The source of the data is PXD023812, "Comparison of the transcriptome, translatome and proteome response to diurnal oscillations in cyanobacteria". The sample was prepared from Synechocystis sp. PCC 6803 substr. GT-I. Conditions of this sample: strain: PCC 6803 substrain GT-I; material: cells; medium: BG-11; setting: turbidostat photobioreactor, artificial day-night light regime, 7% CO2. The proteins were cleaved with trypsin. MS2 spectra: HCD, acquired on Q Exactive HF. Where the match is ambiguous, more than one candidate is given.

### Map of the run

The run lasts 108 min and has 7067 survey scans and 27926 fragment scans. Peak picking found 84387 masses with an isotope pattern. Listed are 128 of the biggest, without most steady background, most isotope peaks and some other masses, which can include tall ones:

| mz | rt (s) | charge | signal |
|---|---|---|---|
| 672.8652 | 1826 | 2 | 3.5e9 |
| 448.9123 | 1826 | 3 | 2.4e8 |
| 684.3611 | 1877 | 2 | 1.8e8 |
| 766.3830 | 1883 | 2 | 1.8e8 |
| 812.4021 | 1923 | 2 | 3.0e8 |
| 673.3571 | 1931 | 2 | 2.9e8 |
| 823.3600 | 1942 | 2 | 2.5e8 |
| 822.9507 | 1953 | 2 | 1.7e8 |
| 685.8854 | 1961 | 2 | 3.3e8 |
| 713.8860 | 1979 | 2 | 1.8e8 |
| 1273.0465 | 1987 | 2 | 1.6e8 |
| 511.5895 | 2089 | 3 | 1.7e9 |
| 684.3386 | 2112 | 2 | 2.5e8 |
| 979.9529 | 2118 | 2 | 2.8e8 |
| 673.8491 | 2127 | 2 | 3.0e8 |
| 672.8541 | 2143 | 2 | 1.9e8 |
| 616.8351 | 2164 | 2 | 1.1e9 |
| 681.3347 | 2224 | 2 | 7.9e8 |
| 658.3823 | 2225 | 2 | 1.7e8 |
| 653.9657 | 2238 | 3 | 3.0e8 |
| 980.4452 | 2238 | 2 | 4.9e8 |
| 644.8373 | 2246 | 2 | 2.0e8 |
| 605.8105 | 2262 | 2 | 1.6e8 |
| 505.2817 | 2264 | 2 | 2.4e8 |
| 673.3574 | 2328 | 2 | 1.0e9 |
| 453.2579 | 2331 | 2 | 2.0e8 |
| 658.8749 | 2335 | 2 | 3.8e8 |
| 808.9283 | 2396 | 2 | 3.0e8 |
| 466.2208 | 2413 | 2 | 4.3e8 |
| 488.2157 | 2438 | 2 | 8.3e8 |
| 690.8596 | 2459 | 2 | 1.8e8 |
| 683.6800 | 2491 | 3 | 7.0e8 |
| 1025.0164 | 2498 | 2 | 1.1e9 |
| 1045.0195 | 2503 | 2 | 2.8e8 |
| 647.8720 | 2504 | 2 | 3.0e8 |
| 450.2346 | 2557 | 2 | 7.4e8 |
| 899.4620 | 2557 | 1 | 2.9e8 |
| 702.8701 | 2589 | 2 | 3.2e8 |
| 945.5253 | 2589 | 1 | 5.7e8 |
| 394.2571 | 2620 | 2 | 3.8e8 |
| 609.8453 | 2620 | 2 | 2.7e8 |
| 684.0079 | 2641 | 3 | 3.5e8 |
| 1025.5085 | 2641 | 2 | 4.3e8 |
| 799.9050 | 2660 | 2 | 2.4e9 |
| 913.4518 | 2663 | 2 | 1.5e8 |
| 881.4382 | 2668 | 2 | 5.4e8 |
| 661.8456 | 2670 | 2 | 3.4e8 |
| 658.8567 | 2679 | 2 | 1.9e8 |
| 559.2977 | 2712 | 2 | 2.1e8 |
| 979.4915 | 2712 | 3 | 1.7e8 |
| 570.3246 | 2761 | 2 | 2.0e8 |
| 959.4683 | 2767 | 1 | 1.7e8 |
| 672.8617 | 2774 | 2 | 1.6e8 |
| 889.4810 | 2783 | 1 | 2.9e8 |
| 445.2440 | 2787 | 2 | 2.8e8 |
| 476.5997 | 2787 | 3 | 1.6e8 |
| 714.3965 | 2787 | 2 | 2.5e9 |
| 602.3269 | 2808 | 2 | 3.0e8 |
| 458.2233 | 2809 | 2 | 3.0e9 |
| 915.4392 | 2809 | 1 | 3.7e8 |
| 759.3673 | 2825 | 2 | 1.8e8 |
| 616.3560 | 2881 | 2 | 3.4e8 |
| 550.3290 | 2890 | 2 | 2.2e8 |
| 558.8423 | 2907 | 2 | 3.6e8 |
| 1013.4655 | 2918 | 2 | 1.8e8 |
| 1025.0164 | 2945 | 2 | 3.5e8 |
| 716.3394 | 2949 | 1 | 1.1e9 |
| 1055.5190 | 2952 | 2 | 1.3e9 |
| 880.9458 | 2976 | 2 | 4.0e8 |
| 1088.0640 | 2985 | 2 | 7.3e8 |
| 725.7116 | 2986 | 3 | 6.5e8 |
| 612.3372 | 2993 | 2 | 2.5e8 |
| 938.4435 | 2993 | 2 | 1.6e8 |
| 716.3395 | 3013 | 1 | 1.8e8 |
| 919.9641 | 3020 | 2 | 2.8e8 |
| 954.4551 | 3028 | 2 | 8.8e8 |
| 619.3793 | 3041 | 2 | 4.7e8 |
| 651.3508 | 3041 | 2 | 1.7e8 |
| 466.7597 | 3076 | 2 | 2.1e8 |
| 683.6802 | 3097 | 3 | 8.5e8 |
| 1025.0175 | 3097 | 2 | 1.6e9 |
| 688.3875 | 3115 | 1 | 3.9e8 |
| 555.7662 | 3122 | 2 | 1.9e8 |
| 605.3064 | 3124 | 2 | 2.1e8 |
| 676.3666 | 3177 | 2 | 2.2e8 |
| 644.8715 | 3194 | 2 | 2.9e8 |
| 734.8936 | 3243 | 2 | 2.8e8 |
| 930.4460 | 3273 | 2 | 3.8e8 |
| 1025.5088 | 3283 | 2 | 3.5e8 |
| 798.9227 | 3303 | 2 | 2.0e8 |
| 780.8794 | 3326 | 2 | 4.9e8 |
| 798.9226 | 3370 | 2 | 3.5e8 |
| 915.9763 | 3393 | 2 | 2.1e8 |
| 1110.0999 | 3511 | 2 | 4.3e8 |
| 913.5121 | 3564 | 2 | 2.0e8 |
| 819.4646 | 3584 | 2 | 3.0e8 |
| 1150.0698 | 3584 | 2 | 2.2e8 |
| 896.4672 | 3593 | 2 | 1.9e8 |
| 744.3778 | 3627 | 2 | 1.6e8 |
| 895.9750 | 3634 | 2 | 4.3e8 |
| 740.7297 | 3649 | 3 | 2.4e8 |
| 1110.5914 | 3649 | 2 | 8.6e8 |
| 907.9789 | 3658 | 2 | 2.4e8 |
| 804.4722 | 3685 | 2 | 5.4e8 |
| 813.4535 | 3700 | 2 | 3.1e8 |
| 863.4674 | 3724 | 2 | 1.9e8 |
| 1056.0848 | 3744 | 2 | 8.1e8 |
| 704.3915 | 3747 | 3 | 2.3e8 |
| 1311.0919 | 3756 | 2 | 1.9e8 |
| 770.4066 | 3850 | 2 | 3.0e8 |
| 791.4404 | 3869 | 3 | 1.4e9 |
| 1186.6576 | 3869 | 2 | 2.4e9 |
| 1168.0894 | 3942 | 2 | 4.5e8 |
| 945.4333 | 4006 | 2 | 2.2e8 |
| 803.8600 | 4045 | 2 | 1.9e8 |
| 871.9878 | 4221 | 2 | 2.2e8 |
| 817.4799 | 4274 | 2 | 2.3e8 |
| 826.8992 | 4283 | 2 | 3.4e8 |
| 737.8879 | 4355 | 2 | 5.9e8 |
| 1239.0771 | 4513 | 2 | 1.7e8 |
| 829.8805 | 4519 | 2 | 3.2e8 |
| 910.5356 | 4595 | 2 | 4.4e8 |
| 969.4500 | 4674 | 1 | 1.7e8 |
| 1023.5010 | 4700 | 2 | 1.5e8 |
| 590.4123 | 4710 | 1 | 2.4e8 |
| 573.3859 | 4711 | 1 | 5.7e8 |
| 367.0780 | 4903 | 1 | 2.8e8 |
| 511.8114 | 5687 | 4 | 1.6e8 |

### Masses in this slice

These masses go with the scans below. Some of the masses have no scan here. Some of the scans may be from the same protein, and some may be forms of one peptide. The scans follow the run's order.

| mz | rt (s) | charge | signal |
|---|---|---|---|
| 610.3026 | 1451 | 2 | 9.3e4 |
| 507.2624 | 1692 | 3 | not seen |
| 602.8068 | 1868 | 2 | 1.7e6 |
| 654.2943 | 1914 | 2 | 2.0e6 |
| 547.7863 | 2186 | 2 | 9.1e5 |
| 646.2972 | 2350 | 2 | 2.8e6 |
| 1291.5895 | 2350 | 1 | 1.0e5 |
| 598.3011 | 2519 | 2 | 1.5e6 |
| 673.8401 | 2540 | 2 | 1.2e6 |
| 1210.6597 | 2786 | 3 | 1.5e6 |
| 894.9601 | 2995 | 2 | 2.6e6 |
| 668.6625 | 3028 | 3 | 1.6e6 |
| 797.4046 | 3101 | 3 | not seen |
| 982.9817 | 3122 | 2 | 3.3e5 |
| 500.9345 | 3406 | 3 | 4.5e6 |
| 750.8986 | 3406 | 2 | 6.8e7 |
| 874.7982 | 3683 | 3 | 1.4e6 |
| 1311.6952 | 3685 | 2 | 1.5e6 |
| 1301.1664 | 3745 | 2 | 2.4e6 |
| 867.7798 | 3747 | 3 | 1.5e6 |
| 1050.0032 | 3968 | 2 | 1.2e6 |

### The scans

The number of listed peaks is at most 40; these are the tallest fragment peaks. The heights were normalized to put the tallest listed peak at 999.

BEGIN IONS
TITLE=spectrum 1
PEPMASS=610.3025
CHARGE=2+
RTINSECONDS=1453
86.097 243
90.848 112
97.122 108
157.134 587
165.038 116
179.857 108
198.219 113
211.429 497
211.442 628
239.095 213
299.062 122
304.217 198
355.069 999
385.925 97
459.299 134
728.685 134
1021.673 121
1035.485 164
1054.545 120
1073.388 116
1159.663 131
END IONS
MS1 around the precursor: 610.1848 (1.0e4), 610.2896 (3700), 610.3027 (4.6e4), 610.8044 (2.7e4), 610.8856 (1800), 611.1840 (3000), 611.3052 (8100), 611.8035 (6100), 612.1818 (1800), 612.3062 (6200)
Annotated peaks: y9 = 1035.485 | a2 = 157.134 | L/I immonium = 86.097
Matches:
- AIGEQVQEAM[+15.9949]K [tentative]

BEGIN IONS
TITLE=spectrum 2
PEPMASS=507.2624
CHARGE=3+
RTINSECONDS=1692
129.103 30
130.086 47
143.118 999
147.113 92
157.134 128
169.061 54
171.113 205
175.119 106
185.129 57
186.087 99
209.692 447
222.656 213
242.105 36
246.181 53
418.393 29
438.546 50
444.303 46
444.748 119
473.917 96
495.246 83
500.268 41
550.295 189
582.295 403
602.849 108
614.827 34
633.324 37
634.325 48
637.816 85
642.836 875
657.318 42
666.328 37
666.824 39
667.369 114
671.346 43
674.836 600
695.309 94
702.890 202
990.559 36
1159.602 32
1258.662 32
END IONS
Annotated peaks: y1 +R = 175.119 | y3 +LR = 444.303 | y3²⁺ = 222.656 | y7²⁺ = 444.748 | y9²⁺ +M[+15.9949]Q = 582.295 | y11²⁺ +GQ = 674.836 | b2 +GL = 171.113 | y5-NH3 = 671.346 | y8-NH3²⁺ = 500.268 | y9-CH4SO²⁺ = 550.295 | y10-NH3²⁺ = 637.816 | y11-CH4SO²⁺ = 642.836 | y11-NH3²⁺ = 666.328 | a2 = 143.118 | internal GQ = 186.087 | y11-NH3²⁺ 13C = 666.824
Matches:
- GLGQM[+15.9949]QSIEDLRR via the M+1 peak [leaning]

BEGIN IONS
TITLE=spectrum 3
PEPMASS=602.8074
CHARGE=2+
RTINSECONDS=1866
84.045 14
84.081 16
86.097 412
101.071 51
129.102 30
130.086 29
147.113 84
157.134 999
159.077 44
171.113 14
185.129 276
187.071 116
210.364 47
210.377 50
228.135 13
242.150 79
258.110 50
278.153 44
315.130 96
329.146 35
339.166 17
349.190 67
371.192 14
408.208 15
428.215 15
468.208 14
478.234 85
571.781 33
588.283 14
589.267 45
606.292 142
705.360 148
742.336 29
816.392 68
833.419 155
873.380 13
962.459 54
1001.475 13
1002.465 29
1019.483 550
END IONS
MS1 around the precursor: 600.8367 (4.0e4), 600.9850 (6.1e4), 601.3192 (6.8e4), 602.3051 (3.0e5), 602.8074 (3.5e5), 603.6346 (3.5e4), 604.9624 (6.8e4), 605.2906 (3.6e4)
Annotated peaks: y1 +K = 147.113 | y2 +M = 278.153 | y3 +A = 349.190 | y4 +E = 478.234 | y5 +Q = 606.292 | y6 +V = 705.360 | y7 +Q = 833.419 | y8 +E = 962.459 | y9 +G = 1019.483 | b2 +AI = 185.129 | b3 +G = 242.150 | b4 +E = 371.192 | y1-H2O = 129.102 | y1-NH3 = 130.086 | y5-H2O = 588.283 | y5-NH3 = 589.267 | y7-NH3 = 816.392 | y7-H2O²⁺ = 408.208 | y9-H2O = 1001.475 | y9-NH3 = 1002.465 | a2 = 157.134 | internal GE-CO = 159.077 | internal IG = 171.113 | internal GE = 187.071 | internal QV = 228.135 | internal EQ = 258.110 | internal GEQ = 315.130 | internal QEA = 329.146 | internal IGEQ = 428.215 | E-H2O immonium = 84.045 | K-NH3 immonium = 84.081 | L/I immonium = 86.097 | Q immonium = 101.071
Matches:
- AIGEQVQEAMK via the M+1 peak [confident]

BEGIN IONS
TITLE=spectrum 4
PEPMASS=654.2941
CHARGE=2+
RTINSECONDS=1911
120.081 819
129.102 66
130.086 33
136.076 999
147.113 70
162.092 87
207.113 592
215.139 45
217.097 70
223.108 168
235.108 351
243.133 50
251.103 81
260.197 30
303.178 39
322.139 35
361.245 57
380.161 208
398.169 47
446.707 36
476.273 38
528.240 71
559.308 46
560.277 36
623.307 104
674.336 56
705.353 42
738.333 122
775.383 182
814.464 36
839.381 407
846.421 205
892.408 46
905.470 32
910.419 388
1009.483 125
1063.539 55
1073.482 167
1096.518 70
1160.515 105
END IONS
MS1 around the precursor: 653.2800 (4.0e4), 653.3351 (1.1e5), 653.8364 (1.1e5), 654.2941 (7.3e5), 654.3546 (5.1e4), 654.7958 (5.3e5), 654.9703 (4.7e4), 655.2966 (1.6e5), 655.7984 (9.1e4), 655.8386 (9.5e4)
Annotated peaks: y1 +K = 147.113 | y2 +I = 260.197 | y3 +T = 361.245 | y4 +D = 476.273 | y5 +M[+15.9949] = 623.307 | y6 +D = 738.333 | y7 +T = 839.381 | y8 +A = 910.419 | y9 +Y = 1073.482 | y10 +S = 1160.515 | b2 +FS = 235.108 | b3 +Y = 398.169 | y1-H2O = 129.102 | y1-NH3 = 130.086 | y5-CH4SO = 559.308 | y6-CH4SO = 674.336 | y7-CH4SO = 775.383 | y8-CH4SO = 846.421 | y8-H2O = 892.408 | y8-H2O²⁺ = 446.707 | y9-CH4SO = 1009.483 | y9-H2O²⁺ = 528.240 | y10-CH4SO = 1096.518 | b2-H2O = 217.097 | b3-H2O = 380.161 | a2 = 207.113 | internal TI = 215.139 | internal SY-CO = 223.108 | internal SY = 251.103 | internal SYA = 322.139 | F immonium = 120.081 | Y immonium = 136.076
Matches:
- FSYATDM[+15.9949]DTIK [confident]

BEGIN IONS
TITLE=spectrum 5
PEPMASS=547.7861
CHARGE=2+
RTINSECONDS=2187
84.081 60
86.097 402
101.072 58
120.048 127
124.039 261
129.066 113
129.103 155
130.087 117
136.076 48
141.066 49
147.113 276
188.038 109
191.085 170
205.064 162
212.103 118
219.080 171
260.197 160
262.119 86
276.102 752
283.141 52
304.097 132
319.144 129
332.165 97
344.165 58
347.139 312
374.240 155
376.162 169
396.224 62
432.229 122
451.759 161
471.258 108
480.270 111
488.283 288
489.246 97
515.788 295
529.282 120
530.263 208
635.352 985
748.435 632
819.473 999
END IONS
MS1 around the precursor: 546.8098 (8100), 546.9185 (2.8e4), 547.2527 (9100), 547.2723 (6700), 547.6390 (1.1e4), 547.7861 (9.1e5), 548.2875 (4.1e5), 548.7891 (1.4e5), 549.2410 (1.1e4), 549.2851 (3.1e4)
Annotated peaks: y1 +K = 147.113 | y2 +L = 260.197 | y3 +N = 374.240 | y4 +N = 488.283 | y5 +F = 635.352 | y6 +L = 748.435 | y7 +A = 819.473 | b2 +AG = 129.066 | b3 +M[+15.9949] = 276.102 | b4 +A = 347.139 | y1-H2O = 129.103 | y1-NH3 = 130.087 | y4-NH3 = 471.258 | b3-CH4SO = 212.103 | b4-CH4SO = 283.141 | b5-CH4SO = 396.224 | a2 = 101.072 | a4 = 319.144 | p-CH4SO²⁺ = 515.788 | internal M[+15.9949]A-CO = 191.085 | internal GM[+15.9949] = 205.064 | internal M[+15.9949]A = 219.080 | internal FN = 262.119 | internal M[+15.9949]AL = 332.165 | internal FNN = 376.162 | internal LFNN = 489.246 | K-NH3 immonium = 84.081 | L/I immonium = 86.097
Matches:
- AGM[+15.9949]ALFNNLK [confident]

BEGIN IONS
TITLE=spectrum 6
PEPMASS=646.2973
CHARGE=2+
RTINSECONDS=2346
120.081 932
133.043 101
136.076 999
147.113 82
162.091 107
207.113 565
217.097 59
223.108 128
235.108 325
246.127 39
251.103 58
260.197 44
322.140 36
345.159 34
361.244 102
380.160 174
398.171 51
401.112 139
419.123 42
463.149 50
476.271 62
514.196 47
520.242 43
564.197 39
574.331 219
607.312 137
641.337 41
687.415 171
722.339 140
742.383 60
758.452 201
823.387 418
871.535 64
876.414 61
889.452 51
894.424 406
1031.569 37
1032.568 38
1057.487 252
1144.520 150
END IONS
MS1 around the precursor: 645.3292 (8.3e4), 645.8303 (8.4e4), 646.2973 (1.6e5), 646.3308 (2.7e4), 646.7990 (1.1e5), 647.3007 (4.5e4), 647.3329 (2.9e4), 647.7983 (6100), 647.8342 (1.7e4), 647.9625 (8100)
Compared with scan 4, the neutral mass is about 15.99 Da lighter. The peaks in common include scan 4's b2, b3, y1, y2, y3 and y4. Moved by the same mass: scan 4's y5 to 607.312, y6 to 722.339, y7 to 823.387, y8 to 894.424, y9 to 1057.487.
Annotated peaks: y1 +K = 147.113 | y2 +I = 260.197 | y3 +T = 361.244 | y4 +D = 476.271 | y5 +M = 607.312 | y6 +D = 722.339 | y7 +T = 823.387 | y8 +A = 894.424 | y9 +Y = 1057.487 | y10 +S = 1144.520 | b2 +FS = 235.108 | b3 +Y = 398.171 | y8-H2O = 876.414 | y9-H2O²⁺ = 520.242 | b2-H2O = 217.097 | b3-H2O = 380.160 | a2 = 207.113 | internal SY-CO = 223.108 | internal SY = 251.103 | internal SYA = 322.140 | internal TDMD = 463.149 | F immonium = 120.081 | Y immonium = 136.076
Matches:
- FSYATDMDTIK [confident]

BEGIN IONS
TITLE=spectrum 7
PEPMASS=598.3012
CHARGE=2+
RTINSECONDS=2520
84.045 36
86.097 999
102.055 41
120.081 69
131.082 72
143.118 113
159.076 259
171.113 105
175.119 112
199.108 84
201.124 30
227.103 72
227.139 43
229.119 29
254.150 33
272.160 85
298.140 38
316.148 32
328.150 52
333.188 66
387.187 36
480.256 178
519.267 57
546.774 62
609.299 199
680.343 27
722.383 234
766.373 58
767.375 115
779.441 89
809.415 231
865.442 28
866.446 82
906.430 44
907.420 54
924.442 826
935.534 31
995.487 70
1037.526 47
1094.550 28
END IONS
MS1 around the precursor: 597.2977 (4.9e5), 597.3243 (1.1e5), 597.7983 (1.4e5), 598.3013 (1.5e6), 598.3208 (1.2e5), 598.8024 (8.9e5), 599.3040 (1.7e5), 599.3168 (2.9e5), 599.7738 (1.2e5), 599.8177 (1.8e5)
Annotated peaks: y1 +R = 175.119 | y3 +SA = 333.188 | y4 +F = 480.256 | y5 +E = 609.299 | y6 +L = 722.383 | y7 +S = 809.415 | y8 +N[+0.9840] = 924.442 | y9 +L = 1037.526 | y9²⁺ = 519.267 | y10 +G = 1094.550 | b2 +TG = 159.076 | b3 +L = 272.160 | b4 +N[+0.9840] = 387.187 | y8-H2O = 906.430 | y8-NH3 = 907.420 | b3-H2O = 254.150 | a2 = 131.082 | internal GL-CO = 143.118 | internal GL = 171.113 | internal SL = 201.124 | internal LN[+0.9840] = 229.119 | internal LN[+0.9840]S-H2O = 298.140 | internal LN[+0.9840]S = 316.148 | E-H2O immonium = 84.045 | L/I immonium = 86.097 | E immonium = 102.055 | F immonium = 120.081
Matches:
- TGLN[+0.9840]SLEFSAR [confident]

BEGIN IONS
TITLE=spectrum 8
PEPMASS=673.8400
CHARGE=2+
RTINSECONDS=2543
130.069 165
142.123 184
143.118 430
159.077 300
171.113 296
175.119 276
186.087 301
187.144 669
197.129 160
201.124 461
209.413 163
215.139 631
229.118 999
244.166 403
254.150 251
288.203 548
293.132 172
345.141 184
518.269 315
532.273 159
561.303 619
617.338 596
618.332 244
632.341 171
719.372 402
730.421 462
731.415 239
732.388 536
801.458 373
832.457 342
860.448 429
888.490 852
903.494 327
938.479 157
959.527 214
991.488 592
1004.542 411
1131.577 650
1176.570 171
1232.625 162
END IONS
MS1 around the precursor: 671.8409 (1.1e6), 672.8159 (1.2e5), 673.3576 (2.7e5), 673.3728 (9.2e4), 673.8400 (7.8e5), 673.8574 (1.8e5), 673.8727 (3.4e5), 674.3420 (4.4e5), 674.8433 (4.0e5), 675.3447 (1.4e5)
Annotated peaks: y1 +R = 175.119 | y2 +L = 288.203 | y4 +ED = 532.273 | y6 +SI = 732.388 | y7 +Q = 860.448 | y8 +M = 991.488 | y10 +GQ = 1176.570 | b2 +GL = 171.113 | a2 = 143.118
Matches:
- GLGQMQSIEDLR [confident]

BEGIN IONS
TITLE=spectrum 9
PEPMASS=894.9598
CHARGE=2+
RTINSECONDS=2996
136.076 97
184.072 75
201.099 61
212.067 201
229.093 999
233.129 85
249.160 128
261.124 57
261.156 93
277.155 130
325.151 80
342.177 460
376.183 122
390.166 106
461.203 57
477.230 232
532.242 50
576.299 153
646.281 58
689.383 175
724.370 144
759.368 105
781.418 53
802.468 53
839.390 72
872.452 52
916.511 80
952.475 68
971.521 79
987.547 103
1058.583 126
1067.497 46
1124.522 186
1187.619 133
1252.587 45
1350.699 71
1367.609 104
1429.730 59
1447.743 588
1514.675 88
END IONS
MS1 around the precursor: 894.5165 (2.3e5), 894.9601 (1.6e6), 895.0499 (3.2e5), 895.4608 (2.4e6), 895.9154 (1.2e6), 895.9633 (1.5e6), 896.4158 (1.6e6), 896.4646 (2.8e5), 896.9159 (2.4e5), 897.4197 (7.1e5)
Annotated peaks: y3 +GGK = 261.156 | y4 +N[+0.9840] = 376.183 | y5 +T = 477.230 | y6 +V = 576.299 | y7 +L = 689.383 | y8 +I = 802.468 | y9 +N = 916.511 | y10 +A = 987.547 | y11 +A = 1058.583 | y12 +E = 1187.619 | y13 +Y = 1350.699 | y14 +P = 1447.743 | y14²⁺ = 724.370 | b2 +NN = 229.093 | b3 +L = 342.177 | y14-H2O = 1429.730 | b2-NH3 = 212.067 | b3-NH3 = 325.151 | a2 = 201.099 | internal PY-CO = 233.129 | internal PY = 261.124 | internal PYE = 390.166 | internal PYEA = 461.203 | internal PYEAA = 532.242 | internal PYEAAN = 646.281 | Y immonium = 136.076
Matches:
- NNLPYEAANILVTN[+0.9840]GGK [confident]

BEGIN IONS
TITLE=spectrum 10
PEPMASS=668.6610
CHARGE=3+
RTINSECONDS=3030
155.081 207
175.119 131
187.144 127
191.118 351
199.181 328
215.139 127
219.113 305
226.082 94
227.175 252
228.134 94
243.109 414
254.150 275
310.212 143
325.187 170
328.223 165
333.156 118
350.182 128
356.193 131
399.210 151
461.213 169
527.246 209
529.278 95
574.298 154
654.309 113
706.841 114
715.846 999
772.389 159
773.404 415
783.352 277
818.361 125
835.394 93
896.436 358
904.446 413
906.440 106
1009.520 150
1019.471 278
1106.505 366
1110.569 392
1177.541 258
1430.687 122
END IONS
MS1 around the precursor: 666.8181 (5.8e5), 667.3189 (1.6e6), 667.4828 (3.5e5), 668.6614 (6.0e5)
Annotated peaks: y1 +R = 175.119 | y3 +SH = 399.210 | y7 = 773.404 | y8 +M = 904.446 | y9 +N[+0.9840] = 1019.471 | y10 +S = 1106.505 | y11 +A = 1177.541 | y14 +PGV = 1430.687 | y14²⁺ = 715.846 | y15²⁺ +L = 772.389 | b2 +AF = 219.113 | b3 +N = 333.156 | b4 +Q = 461.213 | b5 +L = 574.298 | y6-NH3²⁺ = 350.182 | y14-H2O²⁺ = 706.841 | a2 = 191.118 | internal PG = 155.081 | internal GVA = 228.134 | internal NQ = 243.109 | internal PGV = 254.150 | internal PGVA = 325.187 | internal NQL = 356.193 | internal PGVASN[+0.9840] = 527.246
Matches:
- AFNQLPGVASN[+0.9840]MGGFISHR [confident]

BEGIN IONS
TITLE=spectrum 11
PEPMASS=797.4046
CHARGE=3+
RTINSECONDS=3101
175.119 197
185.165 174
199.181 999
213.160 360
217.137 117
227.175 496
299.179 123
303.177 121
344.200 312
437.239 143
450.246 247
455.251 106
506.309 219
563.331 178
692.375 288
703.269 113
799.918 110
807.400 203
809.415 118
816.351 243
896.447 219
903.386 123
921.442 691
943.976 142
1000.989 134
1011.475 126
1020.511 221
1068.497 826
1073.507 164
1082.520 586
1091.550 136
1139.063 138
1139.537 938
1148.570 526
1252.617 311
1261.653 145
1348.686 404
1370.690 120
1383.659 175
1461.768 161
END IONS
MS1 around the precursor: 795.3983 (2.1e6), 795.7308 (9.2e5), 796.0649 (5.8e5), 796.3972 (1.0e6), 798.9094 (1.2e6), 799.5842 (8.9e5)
Annotated peaks: y1 +R = 175.119 | y2 +Q = 303.177 | y3 +F = 450.246 | y4 +I = 563.331 | y5 +E = 692.375 | y6 +D = 807.400 | y7 +N = 921.442 | y8 +V = 1020.511 | y9 +A = 1091.550 | y10 +G = 1148.570 | y11 +I = 1261.653 | y12 +S = 1348.686 | y13 +L = 1461.768 | y14²⁺ +H = 799.918 | y18²⁺ = 1000.989 | y19²⁺ +Y = 1082.520 | y20²⁺ +L = 1139.063 | b2 +IL = 227.175 | b13 = 1370.690 | y19-H2O²⁺ = 1073.507 | a2 = 199.181
Matches:
- ILYDGTEHLSIGAVNDEIFQR [confident]

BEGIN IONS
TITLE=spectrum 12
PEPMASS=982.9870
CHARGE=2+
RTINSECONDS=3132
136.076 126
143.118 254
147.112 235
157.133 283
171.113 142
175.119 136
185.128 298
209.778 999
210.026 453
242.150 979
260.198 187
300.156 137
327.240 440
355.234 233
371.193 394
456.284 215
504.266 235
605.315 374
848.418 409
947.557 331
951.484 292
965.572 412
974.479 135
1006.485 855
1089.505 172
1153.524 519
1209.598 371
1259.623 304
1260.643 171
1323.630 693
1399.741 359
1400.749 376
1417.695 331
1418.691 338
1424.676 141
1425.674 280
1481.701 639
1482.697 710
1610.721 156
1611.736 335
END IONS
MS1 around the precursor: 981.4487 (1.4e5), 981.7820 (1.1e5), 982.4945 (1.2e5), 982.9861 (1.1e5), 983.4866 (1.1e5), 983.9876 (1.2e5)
Annotated peaks: y1 +K = 147.112 | y2 +L = 260.198 | y4 +DE = 504.266 | y5 +T = 605.315 | y7 +GW = 848.418 | y9 +GT = 1006.485 | y10 +M[+15.9949] = 1153.524 | y12 +GL = 1323.630 | y13 +T = 1424.676 | y14 +G = 1481.701 | y15 +E = 1610.721 | b2 +IA = 185.128 | b3 +G = 242.150 | b4 +L = 355.234 | y12-CH4SO = 1259.623 | y14-CH4SO = 1417.695 | a2 = 157.133 | a4 = 327.240 | p-NH3²⁺ = 974.479 | internal GL-CO = 143.118 | internal GL = 171.113 | internal GLE = 300.156 | internal AGLE = 371.193 | y14-CH4SO 13C = 1418.691 | y14 13C = 1482.697
Matches:
- IAGLEGTGLM[+15.9949]GTGWTDELK [confident]

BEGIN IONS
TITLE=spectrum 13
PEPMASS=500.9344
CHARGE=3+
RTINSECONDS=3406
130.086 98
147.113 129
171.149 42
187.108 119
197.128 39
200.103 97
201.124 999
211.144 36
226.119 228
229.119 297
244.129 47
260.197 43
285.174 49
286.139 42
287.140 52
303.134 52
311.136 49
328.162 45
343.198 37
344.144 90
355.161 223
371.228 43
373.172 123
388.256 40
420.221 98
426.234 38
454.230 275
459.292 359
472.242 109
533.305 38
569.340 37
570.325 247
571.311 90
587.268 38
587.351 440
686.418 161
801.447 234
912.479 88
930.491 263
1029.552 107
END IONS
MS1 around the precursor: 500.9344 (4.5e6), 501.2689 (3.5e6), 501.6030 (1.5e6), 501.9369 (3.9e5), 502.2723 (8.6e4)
Annotated peaks: y1 +K = 147.113 | y2 +I = 260.197 | y3 +Q = 388.256 | y4 +A = 459.292 | y5 +Q = 587.351 | y6 +V = 686.418 | y7 +D = 801.447 | y8 +E = 930.491 | y9 +V = 1029.552 | b2 +DL = 229.119 | b3 +G = 286.139 | b4 +S = 373.172 | b5 +V = 472.242 | b6 +V = 571.311 | y1-NH3 = 130.086 | y3-NH3 = 371.228 | y5-NH3 = 570.325 | y8-H2O = 912.479 | b4-H2O = 355.161 | b5-H2O = 454.230 | a2 = 201.124 | internal SV = 187.108 | internal QA = 200.103 | internal GSV-H2O = 226.119 | internal GSV = 244.129 | internal QAQ = 328.162 | internal GSVV = 343.198 | internal VED = 344.144
Matches:
- DLGSVVEDVQAQIK [confident]

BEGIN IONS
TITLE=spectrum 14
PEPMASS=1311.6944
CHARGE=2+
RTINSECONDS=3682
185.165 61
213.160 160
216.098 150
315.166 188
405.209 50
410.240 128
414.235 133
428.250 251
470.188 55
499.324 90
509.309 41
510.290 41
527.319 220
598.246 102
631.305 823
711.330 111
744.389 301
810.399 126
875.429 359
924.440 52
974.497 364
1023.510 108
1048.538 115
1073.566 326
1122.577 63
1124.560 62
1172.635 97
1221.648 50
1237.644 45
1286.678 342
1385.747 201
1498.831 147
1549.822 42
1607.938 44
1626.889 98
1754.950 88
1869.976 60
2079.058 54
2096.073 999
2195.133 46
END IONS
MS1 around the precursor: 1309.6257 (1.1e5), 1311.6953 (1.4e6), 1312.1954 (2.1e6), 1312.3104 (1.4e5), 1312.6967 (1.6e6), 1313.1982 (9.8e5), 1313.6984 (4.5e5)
Annotated peaks: y3 +TER = 405.209 | y5 +PE = 631.305 | y6 +L = 744.389 | y7 +M = 875.429 | y8 +V = 974.497 | y9 +V = 1073.566 | y10 +V = 1172.635 | y11 +N = 1286.678 | y12 +V = 1385.747 | y13 +L = 1498.831 | y14 +Q = 1626.889 | y15 +Q = 1754.950 | y16 +D = 1869.976 | y18 +PE = 2096.073 | y18²⁺ = 1048.538 | y19 +V = 2195.133 | b2 +IV = 213.160 | b4 +SQ = 428.250 | b5 +V = 527.319 | b10 = 1124.560 | b11 +L = 1237.644 | b14 +VNV = 1549.822 | y18-NH3 = 2079.058 | b4-H2O = 410.240 | b5-H2O = 509.309 | b5-NH3 = 510.290 | a2 = 185.165 | a5 = 499.324 | internal SQ = 216.098 | internal VSQ = 315.166 | internal VSQV = 414.235 | internal PEDQ = 470.188 | internal PEDQQ = 598.246 | internal PEDQQL = 711.330
Matches:
- IVSQVPEDQQLVNVVVMLPETER [confident]

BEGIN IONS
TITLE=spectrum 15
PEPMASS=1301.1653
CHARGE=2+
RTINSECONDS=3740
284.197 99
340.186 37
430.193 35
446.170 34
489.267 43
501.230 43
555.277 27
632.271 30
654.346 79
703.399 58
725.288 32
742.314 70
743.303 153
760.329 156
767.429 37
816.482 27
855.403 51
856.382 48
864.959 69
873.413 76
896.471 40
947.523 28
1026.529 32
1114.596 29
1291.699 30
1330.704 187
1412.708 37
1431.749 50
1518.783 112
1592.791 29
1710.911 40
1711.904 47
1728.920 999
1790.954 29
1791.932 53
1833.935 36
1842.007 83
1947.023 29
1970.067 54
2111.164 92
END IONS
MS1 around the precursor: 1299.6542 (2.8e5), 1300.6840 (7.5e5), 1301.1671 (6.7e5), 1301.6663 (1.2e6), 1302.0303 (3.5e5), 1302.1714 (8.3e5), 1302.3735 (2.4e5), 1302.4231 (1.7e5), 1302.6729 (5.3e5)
Annotated peaks: y5 = 489.267 | y7 +TL = 703.399 | y8 +I = 816.482 | y9 +M = 947.523 | y13 = 1330.704 | y14 +T = 1431.749 | y15 +S = 1518.783 | y17 +PI = 1728.920 | y17²⁺ = 864.959 | y18 +I = 1842.007 | y20 +GA = 1970.067 | b4 = 430.193 | b5 +A = 501.230 | b6 +M = 632.271 | b8 +GA = 760.329 | b9 +I = 873.413 | y11-H2O = 1114.596 | y17-H2O = 1710.911 | y17-NH3 = 1711.904 | b8-H2O = 742.314 | b8-NH3 = 743.303 | b9-H2O = 855.403 | b9-NH3 = 856.382
Matches:
- NSLDAMGAIPISTPTGQMITLGDVAK [fairly confident]

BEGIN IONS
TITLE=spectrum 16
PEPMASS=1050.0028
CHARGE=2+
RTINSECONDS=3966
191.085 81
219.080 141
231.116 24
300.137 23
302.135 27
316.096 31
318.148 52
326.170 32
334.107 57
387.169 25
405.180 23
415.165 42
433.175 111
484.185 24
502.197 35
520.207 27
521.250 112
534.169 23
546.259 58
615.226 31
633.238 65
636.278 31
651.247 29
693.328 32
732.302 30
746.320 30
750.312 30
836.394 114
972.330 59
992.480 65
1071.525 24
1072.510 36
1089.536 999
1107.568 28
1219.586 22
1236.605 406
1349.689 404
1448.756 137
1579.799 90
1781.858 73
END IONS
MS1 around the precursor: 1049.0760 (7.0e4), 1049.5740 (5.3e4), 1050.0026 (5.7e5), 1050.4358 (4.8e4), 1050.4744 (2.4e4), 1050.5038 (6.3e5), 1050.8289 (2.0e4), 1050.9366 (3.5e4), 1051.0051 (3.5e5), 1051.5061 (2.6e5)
Annotated peaks: y4 = 521.250 | y5 +D = 636.278 | y7 +SL = 836.394 | y9 +GV = 992.480 | y10 +P = 1089.536 | y11 +F = 1236.605 | y12 +L = 1349.689 | y13 +V = 1448.756 | y14 +M = 1579.799 | y16 +N[+0.9840]S = 1781.858 | b2 +SM = 219.080 | b3 +V = 318.148 | b4 +N[+0.9840] = 433.175 | b5 +S = 520.207 | b6 +M = 651.247 | b7 +V = 750.312 | y10-H2O = 1071.525 | y10-NH3 = 1072.510 | y11-NH3 = 1219.586 | b3-H2O = 300.137 | b4-H2O = 415.165 | b5-H2O = 502.197 | b6-H2O = 633.238 | b7-H2O = 732.302 | a2 = 191.085 | a4 = 405.180 | internal MV = 231.116 | internal VN[+0.9840]S = 302.135 | internal N[+0.9840]SM-H2O = 316.096 | internal N[+0.9840]SM = 334.107
Matches:
- SMVN[+0.9840]SMVLFPGVSLDMTNR [confident]

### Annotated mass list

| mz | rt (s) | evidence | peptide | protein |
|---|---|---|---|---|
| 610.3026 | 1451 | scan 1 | AIGEQVQEAM[+15.9949]K (uncertain) | Cation or drug efflux system protein (Q55935), if the peptide is right |
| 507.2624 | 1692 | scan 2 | GLGQM[+15.9949]QSIEDLRR via the M+1 peak (uncertain) | Cation or drug efflux system protein (Q55935), if the peptide is right |
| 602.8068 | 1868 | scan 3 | AIGEQVQEAMK via the M+1 peak | Cation or drug efflux system protein (Q55935) |
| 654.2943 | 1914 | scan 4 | FSYATDM[+15.9949]DTIK | aspC |
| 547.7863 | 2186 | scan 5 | AGM[+15.9949]ALFNNLK | Cation or drug efflux system protein (Q55935) |
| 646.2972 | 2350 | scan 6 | FSYATDMDTIK | aspC |
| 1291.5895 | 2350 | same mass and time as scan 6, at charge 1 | FSYATDMDTIK | aspC |
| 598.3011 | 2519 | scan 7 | TGLN[+0.9840]SLEFSAR | aspC |
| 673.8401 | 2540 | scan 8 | GLGQMQSIEDLR | Cation or drug efflux system protein (Q55935) |
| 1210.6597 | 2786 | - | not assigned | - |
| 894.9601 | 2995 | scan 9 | NNLPYEAANILVTN[+0.9840]GGK | aspC |
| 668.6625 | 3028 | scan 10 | AFNQLPGVASN[+0.9840]MGGFISHR | Cation or drug efflux system protein (Q55935) |
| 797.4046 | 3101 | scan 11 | ILYDGTEHLSIGAVNDEIFQR | aspC |
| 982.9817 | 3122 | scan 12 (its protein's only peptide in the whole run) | IAGLEGTGLM[+15.9949]GTGWTDELK | crtO (rests on one peptide) |
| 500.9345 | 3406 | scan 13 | DLGSVVEDVQAQIK | Cation or drug efflux system protein (Q55935) |
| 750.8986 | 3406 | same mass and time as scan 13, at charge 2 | DLGSVVEDVQAQIK | Cation or drug efflux system protein (Q55935) |
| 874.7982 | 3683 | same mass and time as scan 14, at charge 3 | IVSQVPEDQQLVNVVVMLPETER | Cation or drug efflux system protein (Q55935) |
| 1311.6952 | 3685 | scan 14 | IVSQVPEDQQLVNVVVMLPETER | Cation or drug efflux system protein (Q55935) |
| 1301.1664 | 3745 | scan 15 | NSLDAMGAIPISTPTGQMITLGDVAK | Cation or drug efflux system protein (Q55935) |
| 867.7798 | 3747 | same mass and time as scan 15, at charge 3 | NSLDAMGAIPISTPTGQMITLGDVAK | Cation or drug efflux system protein (Q55935) |
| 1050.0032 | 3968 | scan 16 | SMVN[+0.9840]SMVLFPGVSLDMTNR | Cation or drug efflux system protein (Q55935) |

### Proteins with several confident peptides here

- Scans 3, 5, 8, 10, 13, 14, 15 and 16: 8 peptides of Cation or drug efflux system protein (slr0794, Q55935). These scans cover residues 239-250, 568-596, 647-665, 691-701, 751-799 and 828-841 of its 1054 residues. Scans 1 and 2 may belong here too.
- Scans 4, 6, 7, 9 and 11: 4 peptides of Aspartate aminotransferase (aspC, Q55128). These scans cover residues 84-100, 209-229, 332-342 and 365-375 of its 389 residues.